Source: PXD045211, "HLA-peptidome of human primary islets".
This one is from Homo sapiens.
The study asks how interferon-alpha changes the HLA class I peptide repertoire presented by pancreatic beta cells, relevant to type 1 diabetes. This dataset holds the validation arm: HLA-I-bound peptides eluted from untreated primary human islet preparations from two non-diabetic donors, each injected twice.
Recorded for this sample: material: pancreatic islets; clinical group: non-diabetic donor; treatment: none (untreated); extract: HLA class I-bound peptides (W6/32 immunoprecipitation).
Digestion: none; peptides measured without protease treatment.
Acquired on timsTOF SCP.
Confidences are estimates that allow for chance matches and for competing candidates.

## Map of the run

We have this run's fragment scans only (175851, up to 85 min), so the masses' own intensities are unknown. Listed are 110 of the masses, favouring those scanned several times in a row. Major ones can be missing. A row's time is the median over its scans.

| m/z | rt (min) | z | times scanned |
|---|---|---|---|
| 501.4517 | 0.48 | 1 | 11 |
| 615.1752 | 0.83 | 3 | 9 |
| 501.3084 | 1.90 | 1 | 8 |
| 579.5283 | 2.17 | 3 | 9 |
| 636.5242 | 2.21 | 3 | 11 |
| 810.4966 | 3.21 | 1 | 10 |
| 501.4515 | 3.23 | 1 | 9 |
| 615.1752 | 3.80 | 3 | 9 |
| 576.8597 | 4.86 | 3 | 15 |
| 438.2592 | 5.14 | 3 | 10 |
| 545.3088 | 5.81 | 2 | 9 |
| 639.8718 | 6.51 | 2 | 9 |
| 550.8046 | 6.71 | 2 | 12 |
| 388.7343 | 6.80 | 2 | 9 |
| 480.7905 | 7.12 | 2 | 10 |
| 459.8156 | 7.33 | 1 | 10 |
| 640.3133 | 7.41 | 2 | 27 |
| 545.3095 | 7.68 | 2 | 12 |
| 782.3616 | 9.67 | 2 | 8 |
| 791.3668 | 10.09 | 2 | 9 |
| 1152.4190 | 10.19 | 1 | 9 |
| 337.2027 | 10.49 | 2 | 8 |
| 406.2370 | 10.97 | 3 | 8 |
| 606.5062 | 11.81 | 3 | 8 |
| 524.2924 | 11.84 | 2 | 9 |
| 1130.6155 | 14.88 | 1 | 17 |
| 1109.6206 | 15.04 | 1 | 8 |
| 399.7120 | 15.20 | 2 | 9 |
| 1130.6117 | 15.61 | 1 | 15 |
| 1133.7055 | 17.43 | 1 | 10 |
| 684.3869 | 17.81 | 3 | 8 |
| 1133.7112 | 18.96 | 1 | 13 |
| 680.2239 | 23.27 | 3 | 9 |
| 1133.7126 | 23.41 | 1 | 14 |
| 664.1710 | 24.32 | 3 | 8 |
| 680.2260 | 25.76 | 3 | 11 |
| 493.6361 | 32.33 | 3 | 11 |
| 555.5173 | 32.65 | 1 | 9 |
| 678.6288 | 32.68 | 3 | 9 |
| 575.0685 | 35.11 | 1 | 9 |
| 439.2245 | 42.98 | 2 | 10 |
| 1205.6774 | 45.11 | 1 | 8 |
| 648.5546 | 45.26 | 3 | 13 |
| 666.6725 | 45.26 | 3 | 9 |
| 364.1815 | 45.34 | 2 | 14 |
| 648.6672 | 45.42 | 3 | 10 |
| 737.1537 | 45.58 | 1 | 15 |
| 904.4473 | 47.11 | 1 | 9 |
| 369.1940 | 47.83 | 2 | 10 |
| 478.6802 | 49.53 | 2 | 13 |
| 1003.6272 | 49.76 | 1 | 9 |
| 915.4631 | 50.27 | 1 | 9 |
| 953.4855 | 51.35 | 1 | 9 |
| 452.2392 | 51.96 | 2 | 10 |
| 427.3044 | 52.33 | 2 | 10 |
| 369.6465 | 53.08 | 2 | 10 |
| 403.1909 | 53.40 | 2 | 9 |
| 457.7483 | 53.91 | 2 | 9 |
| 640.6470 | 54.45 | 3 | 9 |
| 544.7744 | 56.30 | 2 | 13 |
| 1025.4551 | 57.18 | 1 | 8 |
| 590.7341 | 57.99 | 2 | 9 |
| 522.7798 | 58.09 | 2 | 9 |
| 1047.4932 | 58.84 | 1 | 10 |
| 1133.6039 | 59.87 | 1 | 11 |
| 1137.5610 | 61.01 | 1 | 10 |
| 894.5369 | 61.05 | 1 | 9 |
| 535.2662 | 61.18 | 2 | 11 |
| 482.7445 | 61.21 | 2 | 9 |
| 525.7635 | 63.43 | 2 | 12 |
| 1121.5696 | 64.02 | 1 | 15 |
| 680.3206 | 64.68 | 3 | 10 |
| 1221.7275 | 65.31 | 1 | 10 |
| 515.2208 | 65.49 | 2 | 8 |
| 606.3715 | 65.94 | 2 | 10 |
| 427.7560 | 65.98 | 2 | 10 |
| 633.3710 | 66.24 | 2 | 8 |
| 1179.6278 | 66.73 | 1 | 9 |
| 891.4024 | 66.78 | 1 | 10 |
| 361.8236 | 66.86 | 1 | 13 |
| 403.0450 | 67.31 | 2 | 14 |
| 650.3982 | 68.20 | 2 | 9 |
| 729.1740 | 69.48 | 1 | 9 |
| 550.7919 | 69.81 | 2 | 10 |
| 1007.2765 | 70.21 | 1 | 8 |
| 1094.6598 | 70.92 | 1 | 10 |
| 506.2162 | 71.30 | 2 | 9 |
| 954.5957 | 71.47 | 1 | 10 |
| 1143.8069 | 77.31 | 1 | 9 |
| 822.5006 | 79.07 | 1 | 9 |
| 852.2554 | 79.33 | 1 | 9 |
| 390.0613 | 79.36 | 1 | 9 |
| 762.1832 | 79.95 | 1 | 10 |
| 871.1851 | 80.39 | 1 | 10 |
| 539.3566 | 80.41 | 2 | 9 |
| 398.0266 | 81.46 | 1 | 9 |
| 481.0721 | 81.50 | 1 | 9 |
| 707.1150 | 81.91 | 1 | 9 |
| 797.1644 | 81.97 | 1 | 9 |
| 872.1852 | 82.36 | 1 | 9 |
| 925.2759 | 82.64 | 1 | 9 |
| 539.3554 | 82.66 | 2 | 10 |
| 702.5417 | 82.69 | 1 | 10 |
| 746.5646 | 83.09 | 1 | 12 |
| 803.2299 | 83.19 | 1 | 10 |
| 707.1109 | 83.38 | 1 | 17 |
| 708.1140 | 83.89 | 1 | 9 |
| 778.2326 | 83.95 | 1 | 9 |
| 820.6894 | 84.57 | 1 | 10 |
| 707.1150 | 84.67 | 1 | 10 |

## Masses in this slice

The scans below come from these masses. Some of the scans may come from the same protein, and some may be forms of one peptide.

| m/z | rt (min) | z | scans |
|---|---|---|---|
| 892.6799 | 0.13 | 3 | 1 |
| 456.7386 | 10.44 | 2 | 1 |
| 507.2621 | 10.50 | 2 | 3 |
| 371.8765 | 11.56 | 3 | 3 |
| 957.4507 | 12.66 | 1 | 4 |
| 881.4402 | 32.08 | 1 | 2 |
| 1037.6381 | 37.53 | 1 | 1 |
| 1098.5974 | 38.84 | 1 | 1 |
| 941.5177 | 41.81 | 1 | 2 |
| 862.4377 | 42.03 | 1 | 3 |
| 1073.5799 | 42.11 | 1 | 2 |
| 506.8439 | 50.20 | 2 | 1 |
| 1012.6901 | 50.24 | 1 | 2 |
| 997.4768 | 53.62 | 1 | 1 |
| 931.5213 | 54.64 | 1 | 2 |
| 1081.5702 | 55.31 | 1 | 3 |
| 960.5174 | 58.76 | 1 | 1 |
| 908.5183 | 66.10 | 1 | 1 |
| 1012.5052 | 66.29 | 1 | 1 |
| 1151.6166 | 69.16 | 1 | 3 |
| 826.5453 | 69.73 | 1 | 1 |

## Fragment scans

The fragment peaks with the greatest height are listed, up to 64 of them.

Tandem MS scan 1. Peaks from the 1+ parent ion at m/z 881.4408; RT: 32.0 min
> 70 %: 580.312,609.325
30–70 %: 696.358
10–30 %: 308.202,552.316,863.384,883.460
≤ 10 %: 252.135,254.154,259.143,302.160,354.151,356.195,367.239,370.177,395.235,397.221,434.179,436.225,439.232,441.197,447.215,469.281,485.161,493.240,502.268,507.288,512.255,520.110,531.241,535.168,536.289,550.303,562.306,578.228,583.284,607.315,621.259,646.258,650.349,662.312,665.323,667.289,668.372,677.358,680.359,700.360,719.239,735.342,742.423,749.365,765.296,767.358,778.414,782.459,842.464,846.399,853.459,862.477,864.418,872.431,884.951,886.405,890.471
Top hit: GQSPPLPDA
Probability: 0.99
Protein: TMF-regulated nuclear protein 1 (TRNP1, Q6NT89)
Fragment assignments: {"y5": 512.255, "y6 +P": 609.325, "y7 +S": 696.358, "b4": 370.177, "b6 +PL": 580.312, "b7 +P": 677.358, "y4-18": 397.221, "b6-18": 562.306, "a6": 552.316, "precursor-17": 864.418, "int. PPL": 308.202, "int. SPPL": 395.235}

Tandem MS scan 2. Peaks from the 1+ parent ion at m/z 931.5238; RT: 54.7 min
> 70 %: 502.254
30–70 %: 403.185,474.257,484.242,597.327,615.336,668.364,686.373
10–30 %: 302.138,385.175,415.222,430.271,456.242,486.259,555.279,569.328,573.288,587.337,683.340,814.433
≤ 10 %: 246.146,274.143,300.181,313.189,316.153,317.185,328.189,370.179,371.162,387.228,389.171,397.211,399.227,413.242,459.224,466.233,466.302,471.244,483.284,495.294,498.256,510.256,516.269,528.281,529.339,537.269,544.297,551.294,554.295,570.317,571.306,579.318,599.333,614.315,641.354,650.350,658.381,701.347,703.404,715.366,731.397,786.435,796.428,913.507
Top hit: SISDVIAQV
Probability: 0.99
Protein: Mineralization regulator ANKH (ANKH, Q9HCJ1)
Fragment assignments: {"y2 +QV": 246.146, "y3 +A": 317.185, "y4 +I": 430.271, "y5 +V": 529.339, "y7 +SD": 731.397, "b4": 403.185, "b5 +V": 502.254, "b6 +I": 615.336, "b7 +A": 686.373, "b8 +Q": 814.433, "y4-17": 413.242, "b4-18": 385.175, "b5-18": 484.242, "b6-18": 597.327, "b7-18": 668.364, "b8-18": 796.428, "a5": 474.257, "a6": 587.337, "a7": 658.381, "a8": 786.435, "precursor-18": 913.507, "int. SDV": 302.138, "int. IAQ": 313.189, "int. ISD": 316.153, "int. DVI": 328.189, "int. DVIA": 399.227, "int. ISDV": 415.222}

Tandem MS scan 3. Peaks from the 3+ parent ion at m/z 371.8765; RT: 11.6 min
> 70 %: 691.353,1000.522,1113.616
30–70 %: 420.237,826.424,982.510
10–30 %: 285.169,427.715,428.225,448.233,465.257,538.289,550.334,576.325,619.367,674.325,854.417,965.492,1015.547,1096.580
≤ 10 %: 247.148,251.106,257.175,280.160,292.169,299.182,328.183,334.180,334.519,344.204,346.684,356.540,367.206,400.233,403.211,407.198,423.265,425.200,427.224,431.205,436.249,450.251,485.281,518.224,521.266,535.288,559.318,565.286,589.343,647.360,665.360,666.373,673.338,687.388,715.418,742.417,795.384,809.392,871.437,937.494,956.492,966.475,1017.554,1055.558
Top hit: RQYKDYKI
Probability: 0.99
Protein: Protein arginine N-methyltransferase 1 (PRMT1, Q99873)
Fragment assignments: {"y3 +YKI": 423.265, "y4 +D": 538.289, "y5 +K": 666.373, "b2 +RQ": 285.169, "b3 +Y": 448.233, "b4 +K": 576.325, "b5 +D": 691.353, "b6 +Y": 854.417, "b6^2": 427.715, "b7 +K": 982.510, "y4-17": 521.266, "b3-17": 431.205, "b4-17^2": 280.160, "b5-18": 673.338, "b5-17": 674.325, "b7-17": 965.492, "a2": 257.175, "a3": 420.237, "a6": 826.424, "precursor": 1113.616, "int. YK": 292.169, "int. YKD": 407.198, "int. KDYK": 535.288}

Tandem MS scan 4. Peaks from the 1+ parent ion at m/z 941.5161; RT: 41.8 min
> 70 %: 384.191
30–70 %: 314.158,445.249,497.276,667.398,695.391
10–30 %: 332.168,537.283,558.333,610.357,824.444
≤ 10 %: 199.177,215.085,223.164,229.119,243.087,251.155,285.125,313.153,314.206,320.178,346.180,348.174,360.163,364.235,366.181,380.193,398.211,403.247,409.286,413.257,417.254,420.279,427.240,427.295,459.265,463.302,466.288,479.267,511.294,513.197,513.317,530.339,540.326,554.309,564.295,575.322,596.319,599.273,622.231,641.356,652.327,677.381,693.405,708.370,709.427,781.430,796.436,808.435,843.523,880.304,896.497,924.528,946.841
Top hit: MTVLLHEV
Probability: 0.99
Protein: Zinc transporter SLC39A7 (SLC39A7, Q92504)
Fragment assignments: {"y3 +HEV": 384.191, "y4 +L": 497.276, "y5 +L": 610.357, "y6 +V": 709.427, "b3 +MTV": 332.168, "b4 +L": 445.249, "b5 +L": 558.333, "b6 +H": 695.391, "b7 +E": 824.444, "y2-18": 229.119, "y3-18": 366.181, "y4-18": 479.267, "b4-18": 427.240, "b5-18": 540.326, "b6-18": 677.381, "a4": 417.254, "a5": 530.339, "a6": 667.398, "a7": 796.436, "int. LH": 251.155, "int. TVL": 314.206, "int. LLH": 364.235, "int. LHE": 380.193, "int. TVLL": 427.295, "int. VLLH": 463.302}

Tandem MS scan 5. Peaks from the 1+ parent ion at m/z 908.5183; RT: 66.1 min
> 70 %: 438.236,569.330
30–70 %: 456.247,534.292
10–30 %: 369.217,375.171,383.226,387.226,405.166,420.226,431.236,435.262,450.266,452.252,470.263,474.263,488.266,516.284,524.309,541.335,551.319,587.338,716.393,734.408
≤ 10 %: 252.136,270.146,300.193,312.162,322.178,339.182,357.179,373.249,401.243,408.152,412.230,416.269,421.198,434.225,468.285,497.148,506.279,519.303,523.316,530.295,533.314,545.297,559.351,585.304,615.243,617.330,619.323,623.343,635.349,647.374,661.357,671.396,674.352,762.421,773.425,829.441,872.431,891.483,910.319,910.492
Top hit: SVVTSIFGV
Probability: 0.99
Protein: Isoleucine--tRNA ligase, cytoplasmic (IARS1, P41252)
Fragment assignments: {"y3 +FGV": 322.178, "y4 +I": 435.262, "y6 +TS": 623.343, "b4": 387.226, "b5 +S": 474.263, "b6 +I": 587.338, "b7 +F": 734.408, "b4-18": 369.217, "b5-18": 456.247, "b6-18": 569.330, "b8-18": 773.425, "a6": 559.351, "precursor-17": 891.483, "int. VVT": 300.193, "int. VTSI": 401.243}

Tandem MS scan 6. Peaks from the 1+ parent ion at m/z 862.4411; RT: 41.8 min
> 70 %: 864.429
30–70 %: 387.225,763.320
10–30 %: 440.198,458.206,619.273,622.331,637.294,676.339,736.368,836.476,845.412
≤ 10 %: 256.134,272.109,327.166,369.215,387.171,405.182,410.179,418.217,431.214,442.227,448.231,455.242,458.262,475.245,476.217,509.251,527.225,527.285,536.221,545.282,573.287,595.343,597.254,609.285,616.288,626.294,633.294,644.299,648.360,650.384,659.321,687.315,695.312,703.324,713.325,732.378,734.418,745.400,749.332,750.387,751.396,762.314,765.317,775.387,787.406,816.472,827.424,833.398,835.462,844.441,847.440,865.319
Top hit: SVMSAPASL
Probability: 0.99
Protein: Solute carrier family 28 member 3 (SLC28A3, Q9HAS3)
Fragment assignments: {"y4": 387.225, "y5 +A": 458.262, "y6 +S": 545.282, "y7 +M": 676.339, "y8 +V": 775.387, "b4": 405.182, "b5 +A": 476.217, "b6 +P": 573.287, "b7 +A": 644.299, "y4-18": 369.215, "y6-18": 527.285, "b4-18": 387.171, "b5-18": 458.206, "b7-18": 626.294, "b8-18": 713.325, "precursor-18": 844.441, "precursor-17": 845.412, "int. SAP": 256.134, "int. SAPA": 327.166}

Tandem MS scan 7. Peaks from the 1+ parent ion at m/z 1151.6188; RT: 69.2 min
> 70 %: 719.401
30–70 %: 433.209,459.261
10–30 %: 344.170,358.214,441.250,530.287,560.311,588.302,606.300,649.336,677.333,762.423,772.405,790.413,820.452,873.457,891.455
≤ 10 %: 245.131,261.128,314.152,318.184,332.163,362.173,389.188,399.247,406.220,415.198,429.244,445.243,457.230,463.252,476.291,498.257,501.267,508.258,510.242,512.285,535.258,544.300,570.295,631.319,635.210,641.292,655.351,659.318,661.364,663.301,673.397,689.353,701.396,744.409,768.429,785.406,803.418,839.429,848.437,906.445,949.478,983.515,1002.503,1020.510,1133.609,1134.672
Top hit: APYTPFLTEL
Probability: 0.99
Protein: Isoleucine--tRNA ligase, cytoplasmic (IARS1, P41252)
Fragment assignments: {"y6": 719.401, "y7 +T": 820.452, "y8 +Y": 983.515, "b3 +APY": 332.163, "b4 +T": 433.209, "b6 +PF": 677.333, "b7 +L": 790.413, "b8 +T": 891.455, "b9 +E": 1020.510, "y6-18": 701.396, "b6-18": 659.318, "b7-18": 772.405, "b8-18": 873.457, "b9-18": 1002.503, "a6": 649.336, "a7": 762.423, "precursor-18": 1133.609, "int. PF": 245.131, "int. PY": 261.128, "int. PFL": 358.214, "int. PYT": 362.173, "int. TPFL": 459.261, "int. PFLTE": 588.302, "int. PYTPF": 606.300}

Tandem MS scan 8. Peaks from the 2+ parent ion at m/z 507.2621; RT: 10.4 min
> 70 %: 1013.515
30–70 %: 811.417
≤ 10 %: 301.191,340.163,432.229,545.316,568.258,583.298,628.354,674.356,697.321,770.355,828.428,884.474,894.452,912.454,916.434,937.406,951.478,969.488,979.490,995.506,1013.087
Top hit: TTHEIMGPK
Probability: 0.99
Protein: Phosphatidylinositol-binding clathrin assembly protein (PICALM, Q13492)
Fragment assignments: {"y3 +GPK": 301.191, "y4 +M": 432.229, "y5 +I": 545.316, "y6 +E": 674.356, "y7 +H": 811.417, "y8 +T": 912.454, "b3 +TTH": 340.163, "b7": 770.355, "y8-18": 894.452, "precursor": 1013.515}

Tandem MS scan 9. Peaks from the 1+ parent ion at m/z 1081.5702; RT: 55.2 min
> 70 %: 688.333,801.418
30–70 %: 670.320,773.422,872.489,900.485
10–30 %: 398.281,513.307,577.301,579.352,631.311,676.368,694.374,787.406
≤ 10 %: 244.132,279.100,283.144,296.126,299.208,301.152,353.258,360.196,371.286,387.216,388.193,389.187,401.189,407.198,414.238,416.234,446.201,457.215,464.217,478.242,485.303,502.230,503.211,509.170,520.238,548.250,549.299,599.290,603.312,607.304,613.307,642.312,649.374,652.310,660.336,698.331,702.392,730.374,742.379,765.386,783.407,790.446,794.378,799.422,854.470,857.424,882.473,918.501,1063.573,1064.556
Top hit: (pyro)-QLYDKGLVY
Probability: 0.99
Protein: Isoleucine--tRNA ligase, cytoplasmic (IARS1, P41252)
Fragment assignments: {"y5": 579.352, "y6 +D": 694.374, "b3 +(pyro)-QLY": 388.193, "b4 +D": 503.211, "b5 +K": 631.311, "b6 +G": 688.333, "b7 +L": 801.418, "b8 +V": 900.485, "y6-18": 676.368, "b5-18": 613.307, "b6-18": 670.320, "b7-18": 783.407, "b8-18": 882.473, "a3": 360.196, "a5": 603.312, "a6": 660.336, "a7": 773.422, "a8": 872.489, "int. DK": 244.132, "int. YD": 279.100, "int. KGL": 299.208, "int. DKG": 301.152, "int. KGLV": 398.281, "int. YDK": 407.198, "int. DKGL": 414.238, "int. YDKG": 464.217}

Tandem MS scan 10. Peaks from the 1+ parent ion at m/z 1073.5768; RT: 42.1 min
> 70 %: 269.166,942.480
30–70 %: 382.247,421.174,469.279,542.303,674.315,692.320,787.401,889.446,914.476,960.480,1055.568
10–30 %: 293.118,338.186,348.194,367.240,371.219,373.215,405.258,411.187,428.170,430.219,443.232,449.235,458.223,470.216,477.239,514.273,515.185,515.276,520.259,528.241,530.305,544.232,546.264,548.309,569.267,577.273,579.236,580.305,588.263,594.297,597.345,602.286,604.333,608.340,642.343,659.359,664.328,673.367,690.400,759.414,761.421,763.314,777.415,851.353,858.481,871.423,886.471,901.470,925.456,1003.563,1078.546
Top hit: ALYEQSLHI
Probability: 0.99
Protein: COP9 signalosome complex subunit 2 (COPS2, P61201)
Fragment assignments: {"y2 +HI": 269.166, "y3 +L": 382.247, "y4 +S": 469.279, "y5 +Q": 597.345, "y7 +YE": 889.446, "b3 +ALY": 348.194, "b4 +E": 477.239, "b6 +QS": 692.320, "b8 +LH": 942.480, "y5-17": 580.305, "y7-18": 871.423, "b5-17": 588.263, "b6-18": 674.315, "b7-18": 787.401, "b8-17": 925.456, "a4": 449.235, "a6": 664.328, "a8": 914.476, "precursor-18": 1055.568, "int. YE": 293.118, "int. SLH": 338.186, "int. YEQ": 421.174, "int. EQSL": 458.223}

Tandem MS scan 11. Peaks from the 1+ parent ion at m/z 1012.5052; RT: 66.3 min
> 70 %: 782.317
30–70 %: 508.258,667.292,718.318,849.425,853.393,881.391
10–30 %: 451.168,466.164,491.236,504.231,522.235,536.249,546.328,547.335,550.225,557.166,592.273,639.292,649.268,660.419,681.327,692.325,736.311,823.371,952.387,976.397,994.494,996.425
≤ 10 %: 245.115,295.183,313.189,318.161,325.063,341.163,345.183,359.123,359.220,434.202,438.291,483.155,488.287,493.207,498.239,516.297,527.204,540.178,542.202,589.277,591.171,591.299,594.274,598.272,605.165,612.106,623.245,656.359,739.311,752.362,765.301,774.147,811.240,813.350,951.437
Top hit: YPAGFMDVI
Probability: 0.90
Protein: Small ribosomal subunit protein eS4, X isoform (RPS4X, P62701) (or a close relative)
Fragment assignments: {"y6": 681.327, "y7 +A": 752.362, "y8 +P": 849.425, "b5": 536.249, "b6 +M": 667.292, "b7 +D": 782.317, "b8 +V": 881.391, "a5": 508.258, "a6": 639.292, "a8": 853.393, "int. GFMD": 451.168, "int. FMDV": 493.207, "int. PAGFM": 504.231}

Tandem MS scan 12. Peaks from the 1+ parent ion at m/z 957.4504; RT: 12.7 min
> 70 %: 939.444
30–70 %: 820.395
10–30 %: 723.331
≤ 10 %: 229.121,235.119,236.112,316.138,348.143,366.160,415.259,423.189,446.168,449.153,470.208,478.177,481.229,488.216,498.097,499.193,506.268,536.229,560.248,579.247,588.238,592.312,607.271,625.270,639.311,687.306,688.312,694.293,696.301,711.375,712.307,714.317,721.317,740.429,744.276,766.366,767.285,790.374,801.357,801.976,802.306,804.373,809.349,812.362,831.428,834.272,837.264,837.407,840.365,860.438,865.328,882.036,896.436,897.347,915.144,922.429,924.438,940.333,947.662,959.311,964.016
Top hit: HPMSTASQV
Probability: 0.99
Protein: Phosphatidylinositol-binding clathrin assembly protein (PICALM, Q13492)
Fragment assignments: {"y7": 723.331, "y8 +P": 820.395, "b2 +HP": 235.119, "b3 +M": 366.160, "b6 +STA": 625.270, "b7 +S": 712.307, "b8 +Q": 840.365, "b5-18": 536.229, "b6-18": 607.271, "b7-18": 694.293, "a8": 812.362, "precursor-18": 939.444, "int. PMS": 316.138, "int. PMSTA": 488.216}

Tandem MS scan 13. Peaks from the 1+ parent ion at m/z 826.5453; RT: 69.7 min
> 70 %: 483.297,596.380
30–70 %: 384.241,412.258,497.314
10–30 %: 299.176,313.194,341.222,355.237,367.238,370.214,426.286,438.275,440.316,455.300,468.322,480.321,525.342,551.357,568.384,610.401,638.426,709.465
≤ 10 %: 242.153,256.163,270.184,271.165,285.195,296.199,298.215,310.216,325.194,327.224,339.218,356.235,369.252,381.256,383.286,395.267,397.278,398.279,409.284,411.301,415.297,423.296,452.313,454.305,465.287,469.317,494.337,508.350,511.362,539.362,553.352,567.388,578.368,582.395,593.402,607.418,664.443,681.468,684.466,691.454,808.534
Top hit: AAVGLALLV
Probability: 0.80
Also possible: IQGIAIIV 0.15
Protein: NADH-ubiquinone oxidoreductase chain 4L (MT-ND4L, P03901), if the peptide is right
Fragment assignments, taking the likeliest candidate: {"y4": 415.297, "y7 +VGL": 684.466, "b3 +AAV": 242.153, "b4 +G": 299.176, "b5 +L": 412.258, "b6 +A": 483.297, "b7 +L": 596.380, "b8 +L": 709.465, "y4-18": 397.278, "b6-18": 465.287, "b7-18": 578.368, "b8-18": 691.454, "a6": 455.300, "a7": 568.384, "a8": 681.468, "precursor-18": 808.534, "int. VGL": 270.184, "int. LAL": 298.215, "int. AVGL": 341.222, "int. GLAL": 355.237, "int. LALL": 411.301, "int. GLAL isotope": 356.235}

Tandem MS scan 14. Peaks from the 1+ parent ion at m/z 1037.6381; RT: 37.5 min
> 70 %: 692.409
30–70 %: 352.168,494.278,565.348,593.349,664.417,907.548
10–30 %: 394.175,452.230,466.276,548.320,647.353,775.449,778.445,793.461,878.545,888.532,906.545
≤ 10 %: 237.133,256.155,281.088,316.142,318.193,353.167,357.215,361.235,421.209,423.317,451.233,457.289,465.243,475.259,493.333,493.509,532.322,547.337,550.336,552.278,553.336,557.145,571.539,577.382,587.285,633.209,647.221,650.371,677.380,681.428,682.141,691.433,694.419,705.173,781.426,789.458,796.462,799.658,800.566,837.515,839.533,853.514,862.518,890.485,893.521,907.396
Top hit: KLDHVVTII
Probability: 0.99
Protein: Protein arginine N-methyltransferase 1 (PRMT1, Q99873)
Fragment assignments: {"y6": 681.428, "y7 +D": 796.462, "b3 +KLD": 357.215, "b4 +H": 494.278, "b5 +V": 593.349, "b6 +V": 692.409, "b7 +T": 793.461, "b8 +I": 906.545, "y7-18": 778.445, "b7-18": 775.449, "b8-18": 888.532, "a4": 466.276, "a5": 565.348, "a6": 664.417, "a8": 878.545, "int. HV": 237.133, "int. DHV": 352.168, "int. DHVV": 451.233, "int. LDHV": 465.243, "int. DHV isotope": 353.167}

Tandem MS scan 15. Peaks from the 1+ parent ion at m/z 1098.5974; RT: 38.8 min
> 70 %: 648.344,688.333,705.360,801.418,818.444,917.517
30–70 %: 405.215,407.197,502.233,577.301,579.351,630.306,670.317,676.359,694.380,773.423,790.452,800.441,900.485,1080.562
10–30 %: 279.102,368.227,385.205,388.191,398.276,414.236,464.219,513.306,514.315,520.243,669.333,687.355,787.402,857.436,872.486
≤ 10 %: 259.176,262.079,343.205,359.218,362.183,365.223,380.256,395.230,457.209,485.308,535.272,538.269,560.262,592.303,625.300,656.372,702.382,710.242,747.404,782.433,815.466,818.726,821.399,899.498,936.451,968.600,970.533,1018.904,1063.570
Compared with scan 9, the neutral mass is about 17.03 Da heavier. The peaks in common include scan 9's y5 and y6. Shifted by that mass: that scan's b3 to 405.215, b4 to 520.243, b5 to 648.344, b6 to 705.360, b7 to 818.444.
Top hit: QLYDKGLVY
Probability: 0.99
Protein: Isoleucine--tRNA ligase, cytoplasmic (IARS1, P41252)
Fragment assignments: {"y5": 579.351, "y6 +D": 694.380, "y7 +Y": 857.436, "y8 +L": 970.533, "b3 +QLY": 405.215, "b4 +D": 520.243, "b5 +K": 648.344, "b6 +G": 705.360, "b7 +L": 818.444, "b8 +V": 917.517, "b4-18": 502.233, "b6-18": 687.355, "b6-17": 688.333, "b7-18": 800.441, "b7-17": 801.418, "b8-18": 899.498, "b8-17": 900.485, "a7": 790.452, "int. YD": 279.102, "int. KGLV": 398.276, "int. YDK": 407.197, "int. DKGL": 414.236, "int. YDKG": 464.219}

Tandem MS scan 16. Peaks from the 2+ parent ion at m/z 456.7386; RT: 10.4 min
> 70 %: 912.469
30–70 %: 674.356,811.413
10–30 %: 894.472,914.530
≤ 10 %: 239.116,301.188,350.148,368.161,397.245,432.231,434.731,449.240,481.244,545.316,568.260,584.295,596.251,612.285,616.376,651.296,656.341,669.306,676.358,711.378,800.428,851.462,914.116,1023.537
Against scan 8, this peptide measures about 101.05 Da lighter. Recurring here: scan 8's y3, y4, y5, y6 and y7. Moved by the same mass: that scan's b3 to 239.116 (b2 here), b7 to 669.306 (b6 here).
Top hit: THEIMGPK
Probability: 0.99
Protein: Phosphatidylinositol-binding clathrin assembly protein (PICALM, Q13492)
Fragment assignments: {"y3 +GPK": 301.188, "y4 +M": 432.231, "y5 +I": 545.316, "y6 +E": 674.356, "y7 +H": 811.413, "b2 +TH": 239.116, "b3 +E": 368.161, "b4 +I": 481.244, "b5 +M": 612.285, "b6 +G": 669.306, "y6-18": 656.341, "b3-18": 350.148, "b6-18": 651.296, "a5": 584.295, "precursor": 912.469}

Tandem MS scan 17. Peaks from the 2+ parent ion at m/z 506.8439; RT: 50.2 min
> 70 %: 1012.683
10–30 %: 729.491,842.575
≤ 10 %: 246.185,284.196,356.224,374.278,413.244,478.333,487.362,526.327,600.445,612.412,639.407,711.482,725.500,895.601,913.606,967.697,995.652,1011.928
Top hit: GLIEILKKV
Probability: 0.99
Protein: Programmed cell death protein 5 (PDCD5, O14737)
Fragment assignments: {"y2 +KV": 246.185, "y3 +K": 374.278, "y4 +L": 487.362, "y5 +I": 600.445, "y6 +E": 729.491, "y7 +I": 842.575, "y8^2 +L": 478.333, "b3 +GLI": 284.196, "b4 +E": 413.244, "b5 +I": 526.327, "b6 +L": 639.407, "b8 +KK": 895.601, "y6-18": 711.482, "precursor": 1012.683, "int. LIE": 356.224}

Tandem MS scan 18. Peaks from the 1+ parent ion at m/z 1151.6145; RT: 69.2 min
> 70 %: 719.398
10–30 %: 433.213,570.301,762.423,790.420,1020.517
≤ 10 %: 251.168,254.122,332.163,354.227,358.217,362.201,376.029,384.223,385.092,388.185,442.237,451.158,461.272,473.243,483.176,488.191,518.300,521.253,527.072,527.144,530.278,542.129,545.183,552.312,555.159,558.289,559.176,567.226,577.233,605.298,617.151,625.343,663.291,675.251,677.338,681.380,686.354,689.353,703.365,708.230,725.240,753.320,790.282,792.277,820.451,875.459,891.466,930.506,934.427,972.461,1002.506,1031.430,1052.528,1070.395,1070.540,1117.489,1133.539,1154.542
Same precursor as scan 7 and at about the same time. Shared peaks include that scan's b3, b4, b6, b7, b8, b9, y6 and y7.
Top hit: APYTPFLTEL
Probability: 0.99
Protein: Isoleucine--tRNA ligase, cytoplasmic (IARS1, P41252)
Fragment assignments: {"y3 +TEL": 362.201, "y6 +PFL": 719.398, "y7 +T": 820.451, "b3 +APY": 332.163, "b4 +T": 433.213, "b6 +PF": 677.338, "b7 +L": 790.420, "b8 +T": 891.466, "b9 +E": 1020.517, "b9-18": 1002.506, "a7": 762.423, "int. PFL": 358.217}

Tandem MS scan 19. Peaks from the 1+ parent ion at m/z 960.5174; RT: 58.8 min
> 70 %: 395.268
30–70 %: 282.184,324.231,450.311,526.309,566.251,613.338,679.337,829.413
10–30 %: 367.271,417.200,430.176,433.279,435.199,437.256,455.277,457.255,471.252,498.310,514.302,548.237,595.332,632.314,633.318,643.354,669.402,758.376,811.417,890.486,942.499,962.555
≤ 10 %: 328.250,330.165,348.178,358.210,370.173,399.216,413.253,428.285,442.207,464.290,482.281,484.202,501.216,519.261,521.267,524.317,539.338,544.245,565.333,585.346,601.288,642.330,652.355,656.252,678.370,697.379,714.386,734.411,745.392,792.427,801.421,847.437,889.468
Top hit: APLLMSTDL
Probability: 0.99
Protein: Alpha-N-acetylgalactosaminidase (NAGA, P17050)
Fragment assignments: {"y3 +TDL": 348.178, "y5 +MS": 566.251, "y6 +L": 679.337, "y7 +L": 792.427, "y8 +P": 889.468, "b3 +APL": 282.184, "b4 +L": 395.268, "b5 +M": 526.309, "b6 +S": 613.338, "b7 +T": 714.386, "b8 +D": 829.413, "y3-18": 330.165, "y4-18": 417.200, "y5-18": 548.237, "b6-18": 595.332, "b8-18": 811.417, "a4": 367.271, "a5": 498.310, "a6": 585.346, "a8": 801.421, "precursor-18": 942.499, "int. PLL": 324.231, "int. PLLM": 455.277, "int. PLLMST": 643.354}

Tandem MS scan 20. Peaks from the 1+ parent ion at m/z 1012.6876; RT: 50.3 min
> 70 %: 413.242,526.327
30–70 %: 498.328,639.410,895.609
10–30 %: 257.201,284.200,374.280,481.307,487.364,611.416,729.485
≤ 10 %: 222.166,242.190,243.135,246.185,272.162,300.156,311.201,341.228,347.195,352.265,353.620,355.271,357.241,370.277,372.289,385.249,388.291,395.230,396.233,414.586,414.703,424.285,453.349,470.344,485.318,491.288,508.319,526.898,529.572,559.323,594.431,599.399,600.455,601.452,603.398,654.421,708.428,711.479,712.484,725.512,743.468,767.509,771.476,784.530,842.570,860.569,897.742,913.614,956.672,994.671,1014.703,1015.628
Same neutral mass as scan 17, in a different charge state and at about the same time. The peaks in common include that scan's b6, b8, y2, y3, y4, y5, y6 and y7.
Top hit: GLIEILKKV
Probability: 0.95
Protein: Programmed cell death protein 5 (PDCD5, O14737)
Fragment assignments: {"y2 +KV": 246.185, "y3 +K": 374.280, "y4 +L": 487.364, "y5 +I": 600.455, "y6 +E": 729.485, "y7 +I": 842.570, "b3 +GLI": 284.200, "b4 +E": 413.242, "b5 +I": 526.327, "b6 +L": 639.410, "b7 +K": 767.509, "b8 +K": 895.609, "y4-17": 470.344, "y6-18": 711.479, "b4-18": 395.230, "b5-18": 508.319, "a4": 385.249, "a5": 498.328, "a6": 611.416, "precursor-18": 994.671, "int. LK": 242.190, "int. IE": 243.135, "int. KK": 257.201, "int. ILK": 355.271}

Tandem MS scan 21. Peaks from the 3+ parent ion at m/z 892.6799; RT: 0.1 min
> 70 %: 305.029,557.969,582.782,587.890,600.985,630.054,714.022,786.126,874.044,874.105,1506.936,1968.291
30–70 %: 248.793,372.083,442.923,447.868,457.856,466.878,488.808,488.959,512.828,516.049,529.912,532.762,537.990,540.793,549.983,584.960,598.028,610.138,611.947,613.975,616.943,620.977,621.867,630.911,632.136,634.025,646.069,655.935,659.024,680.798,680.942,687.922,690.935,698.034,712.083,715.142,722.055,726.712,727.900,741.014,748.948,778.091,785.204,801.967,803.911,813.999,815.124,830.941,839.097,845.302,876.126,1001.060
Top hit: not identified

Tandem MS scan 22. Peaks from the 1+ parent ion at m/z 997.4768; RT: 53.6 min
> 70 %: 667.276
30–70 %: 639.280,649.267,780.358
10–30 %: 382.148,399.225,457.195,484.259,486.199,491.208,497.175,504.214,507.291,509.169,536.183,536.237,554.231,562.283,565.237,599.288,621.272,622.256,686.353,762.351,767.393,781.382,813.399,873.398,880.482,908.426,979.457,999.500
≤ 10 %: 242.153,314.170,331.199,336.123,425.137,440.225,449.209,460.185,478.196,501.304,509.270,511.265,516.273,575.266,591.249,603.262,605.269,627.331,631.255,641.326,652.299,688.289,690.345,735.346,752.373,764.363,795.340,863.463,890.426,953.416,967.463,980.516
Top hit: SMYDGLLQA
Probability: 0.99
Protein: Transient receptor potential cation channel subfamily V member 2 (TRPV2, Q9Y5S1)
Fragment assignments: {"y3 +LQA": 331.199, "y5 +GL": 501.304, "b3 +SMY": 382.148, "b4 +D": 497.175, "b6 +GL": 667.276, "b7 +L": 780.358, "b8 +Q": 908.426, "b5-18": 536.183, "b6-18": 649.267, "b7-18": 762.351, "b8-18": 890.426, "a6": 639.280, "a7": 752.373, "precursor-18": 979.457, "int. YDG": 336.123, "int. DGLL": 399.225, "int. YDGL": 449.209}

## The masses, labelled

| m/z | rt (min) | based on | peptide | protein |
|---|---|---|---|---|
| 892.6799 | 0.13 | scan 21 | not assigned | - |
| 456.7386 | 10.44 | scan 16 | THEIMGPK | PICALM |
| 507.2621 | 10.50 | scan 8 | TTHEIMGPK | PICALM |
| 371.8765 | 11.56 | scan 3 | RQYKDYKI | PRMT1 |
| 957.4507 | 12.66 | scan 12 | HPMSTASQV | PICALM |
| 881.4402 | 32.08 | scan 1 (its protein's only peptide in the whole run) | GQSPPLPDA | TRNP1 (rests on one peptide) |
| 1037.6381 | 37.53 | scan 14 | KLDHVVTII | PRMT1 |
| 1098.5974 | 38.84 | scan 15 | QLYDKGLVY | IARS1 |
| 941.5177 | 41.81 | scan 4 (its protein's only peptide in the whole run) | MTVLLHEV | SLC39A7 (rests on one peptide) |
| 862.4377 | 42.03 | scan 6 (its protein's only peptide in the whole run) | SVMSAPASL | SLC28A3 (rests on one peptide) |
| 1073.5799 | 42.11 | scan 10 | ALYEQSLHI | COPS2 |
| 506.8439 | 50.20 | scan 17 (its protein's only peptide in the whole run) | GLIEILKKV | PDCD5 (rests on one peptide) |
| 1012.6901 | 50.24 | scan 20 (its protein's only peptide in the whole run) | GLIEILKKV | PDCD5 (rests on one peptide) |
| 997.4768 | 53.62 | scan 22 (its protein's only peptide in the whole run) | SMYDGLLQA | TRPV2 (rests on one peptide) |
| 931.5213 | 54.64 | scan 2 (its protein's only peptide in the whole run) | SISDVIAQV | ANKH (rests on one peptide) |
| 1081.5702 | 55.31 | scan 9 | (pyro)-QLYDKGLVY | IARS1 |
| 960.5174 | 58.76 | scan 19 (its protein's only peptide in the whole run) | APLLMSTDL | NAGA (rests on one peptide) |
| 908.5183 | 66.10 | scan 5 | SVVTSIFGV | IARS1 |
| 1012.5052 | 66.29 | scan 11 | YPAGFMDVI | RPS4X (or a close relative) |
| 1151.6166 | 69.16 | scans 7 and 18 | APYTPFLTEL | IARS1 |
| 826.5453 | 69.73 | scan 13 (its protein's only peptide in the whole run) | AAVGLALLV (uncertain) | MT-ND4L, if the peptide is right (rests on one peptide) |

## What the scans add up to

- Scans 3 and 14: 2 peptides of Protein arginine N-methyltransferase 1 (PRMT1, Q99873). These scans cover residues 134-142 and 206-213 of its 371 residues.
- Scans 5, 7, 9, 15 and 18: 3 peptides of Isoleucine--tRNA ligase, cytoplasmic (IARS1, P41252). These scans cover residues 165-173, 770-779 and 1116-1124 of its 1262 residues.
- Scans 8, 12 and 16: 3 peptides of Phosphatidylinositol-binding clathrin assembly protein (PICALM, Q13492). These scans cover residues 30-38 and 406-414 of its 652 residues.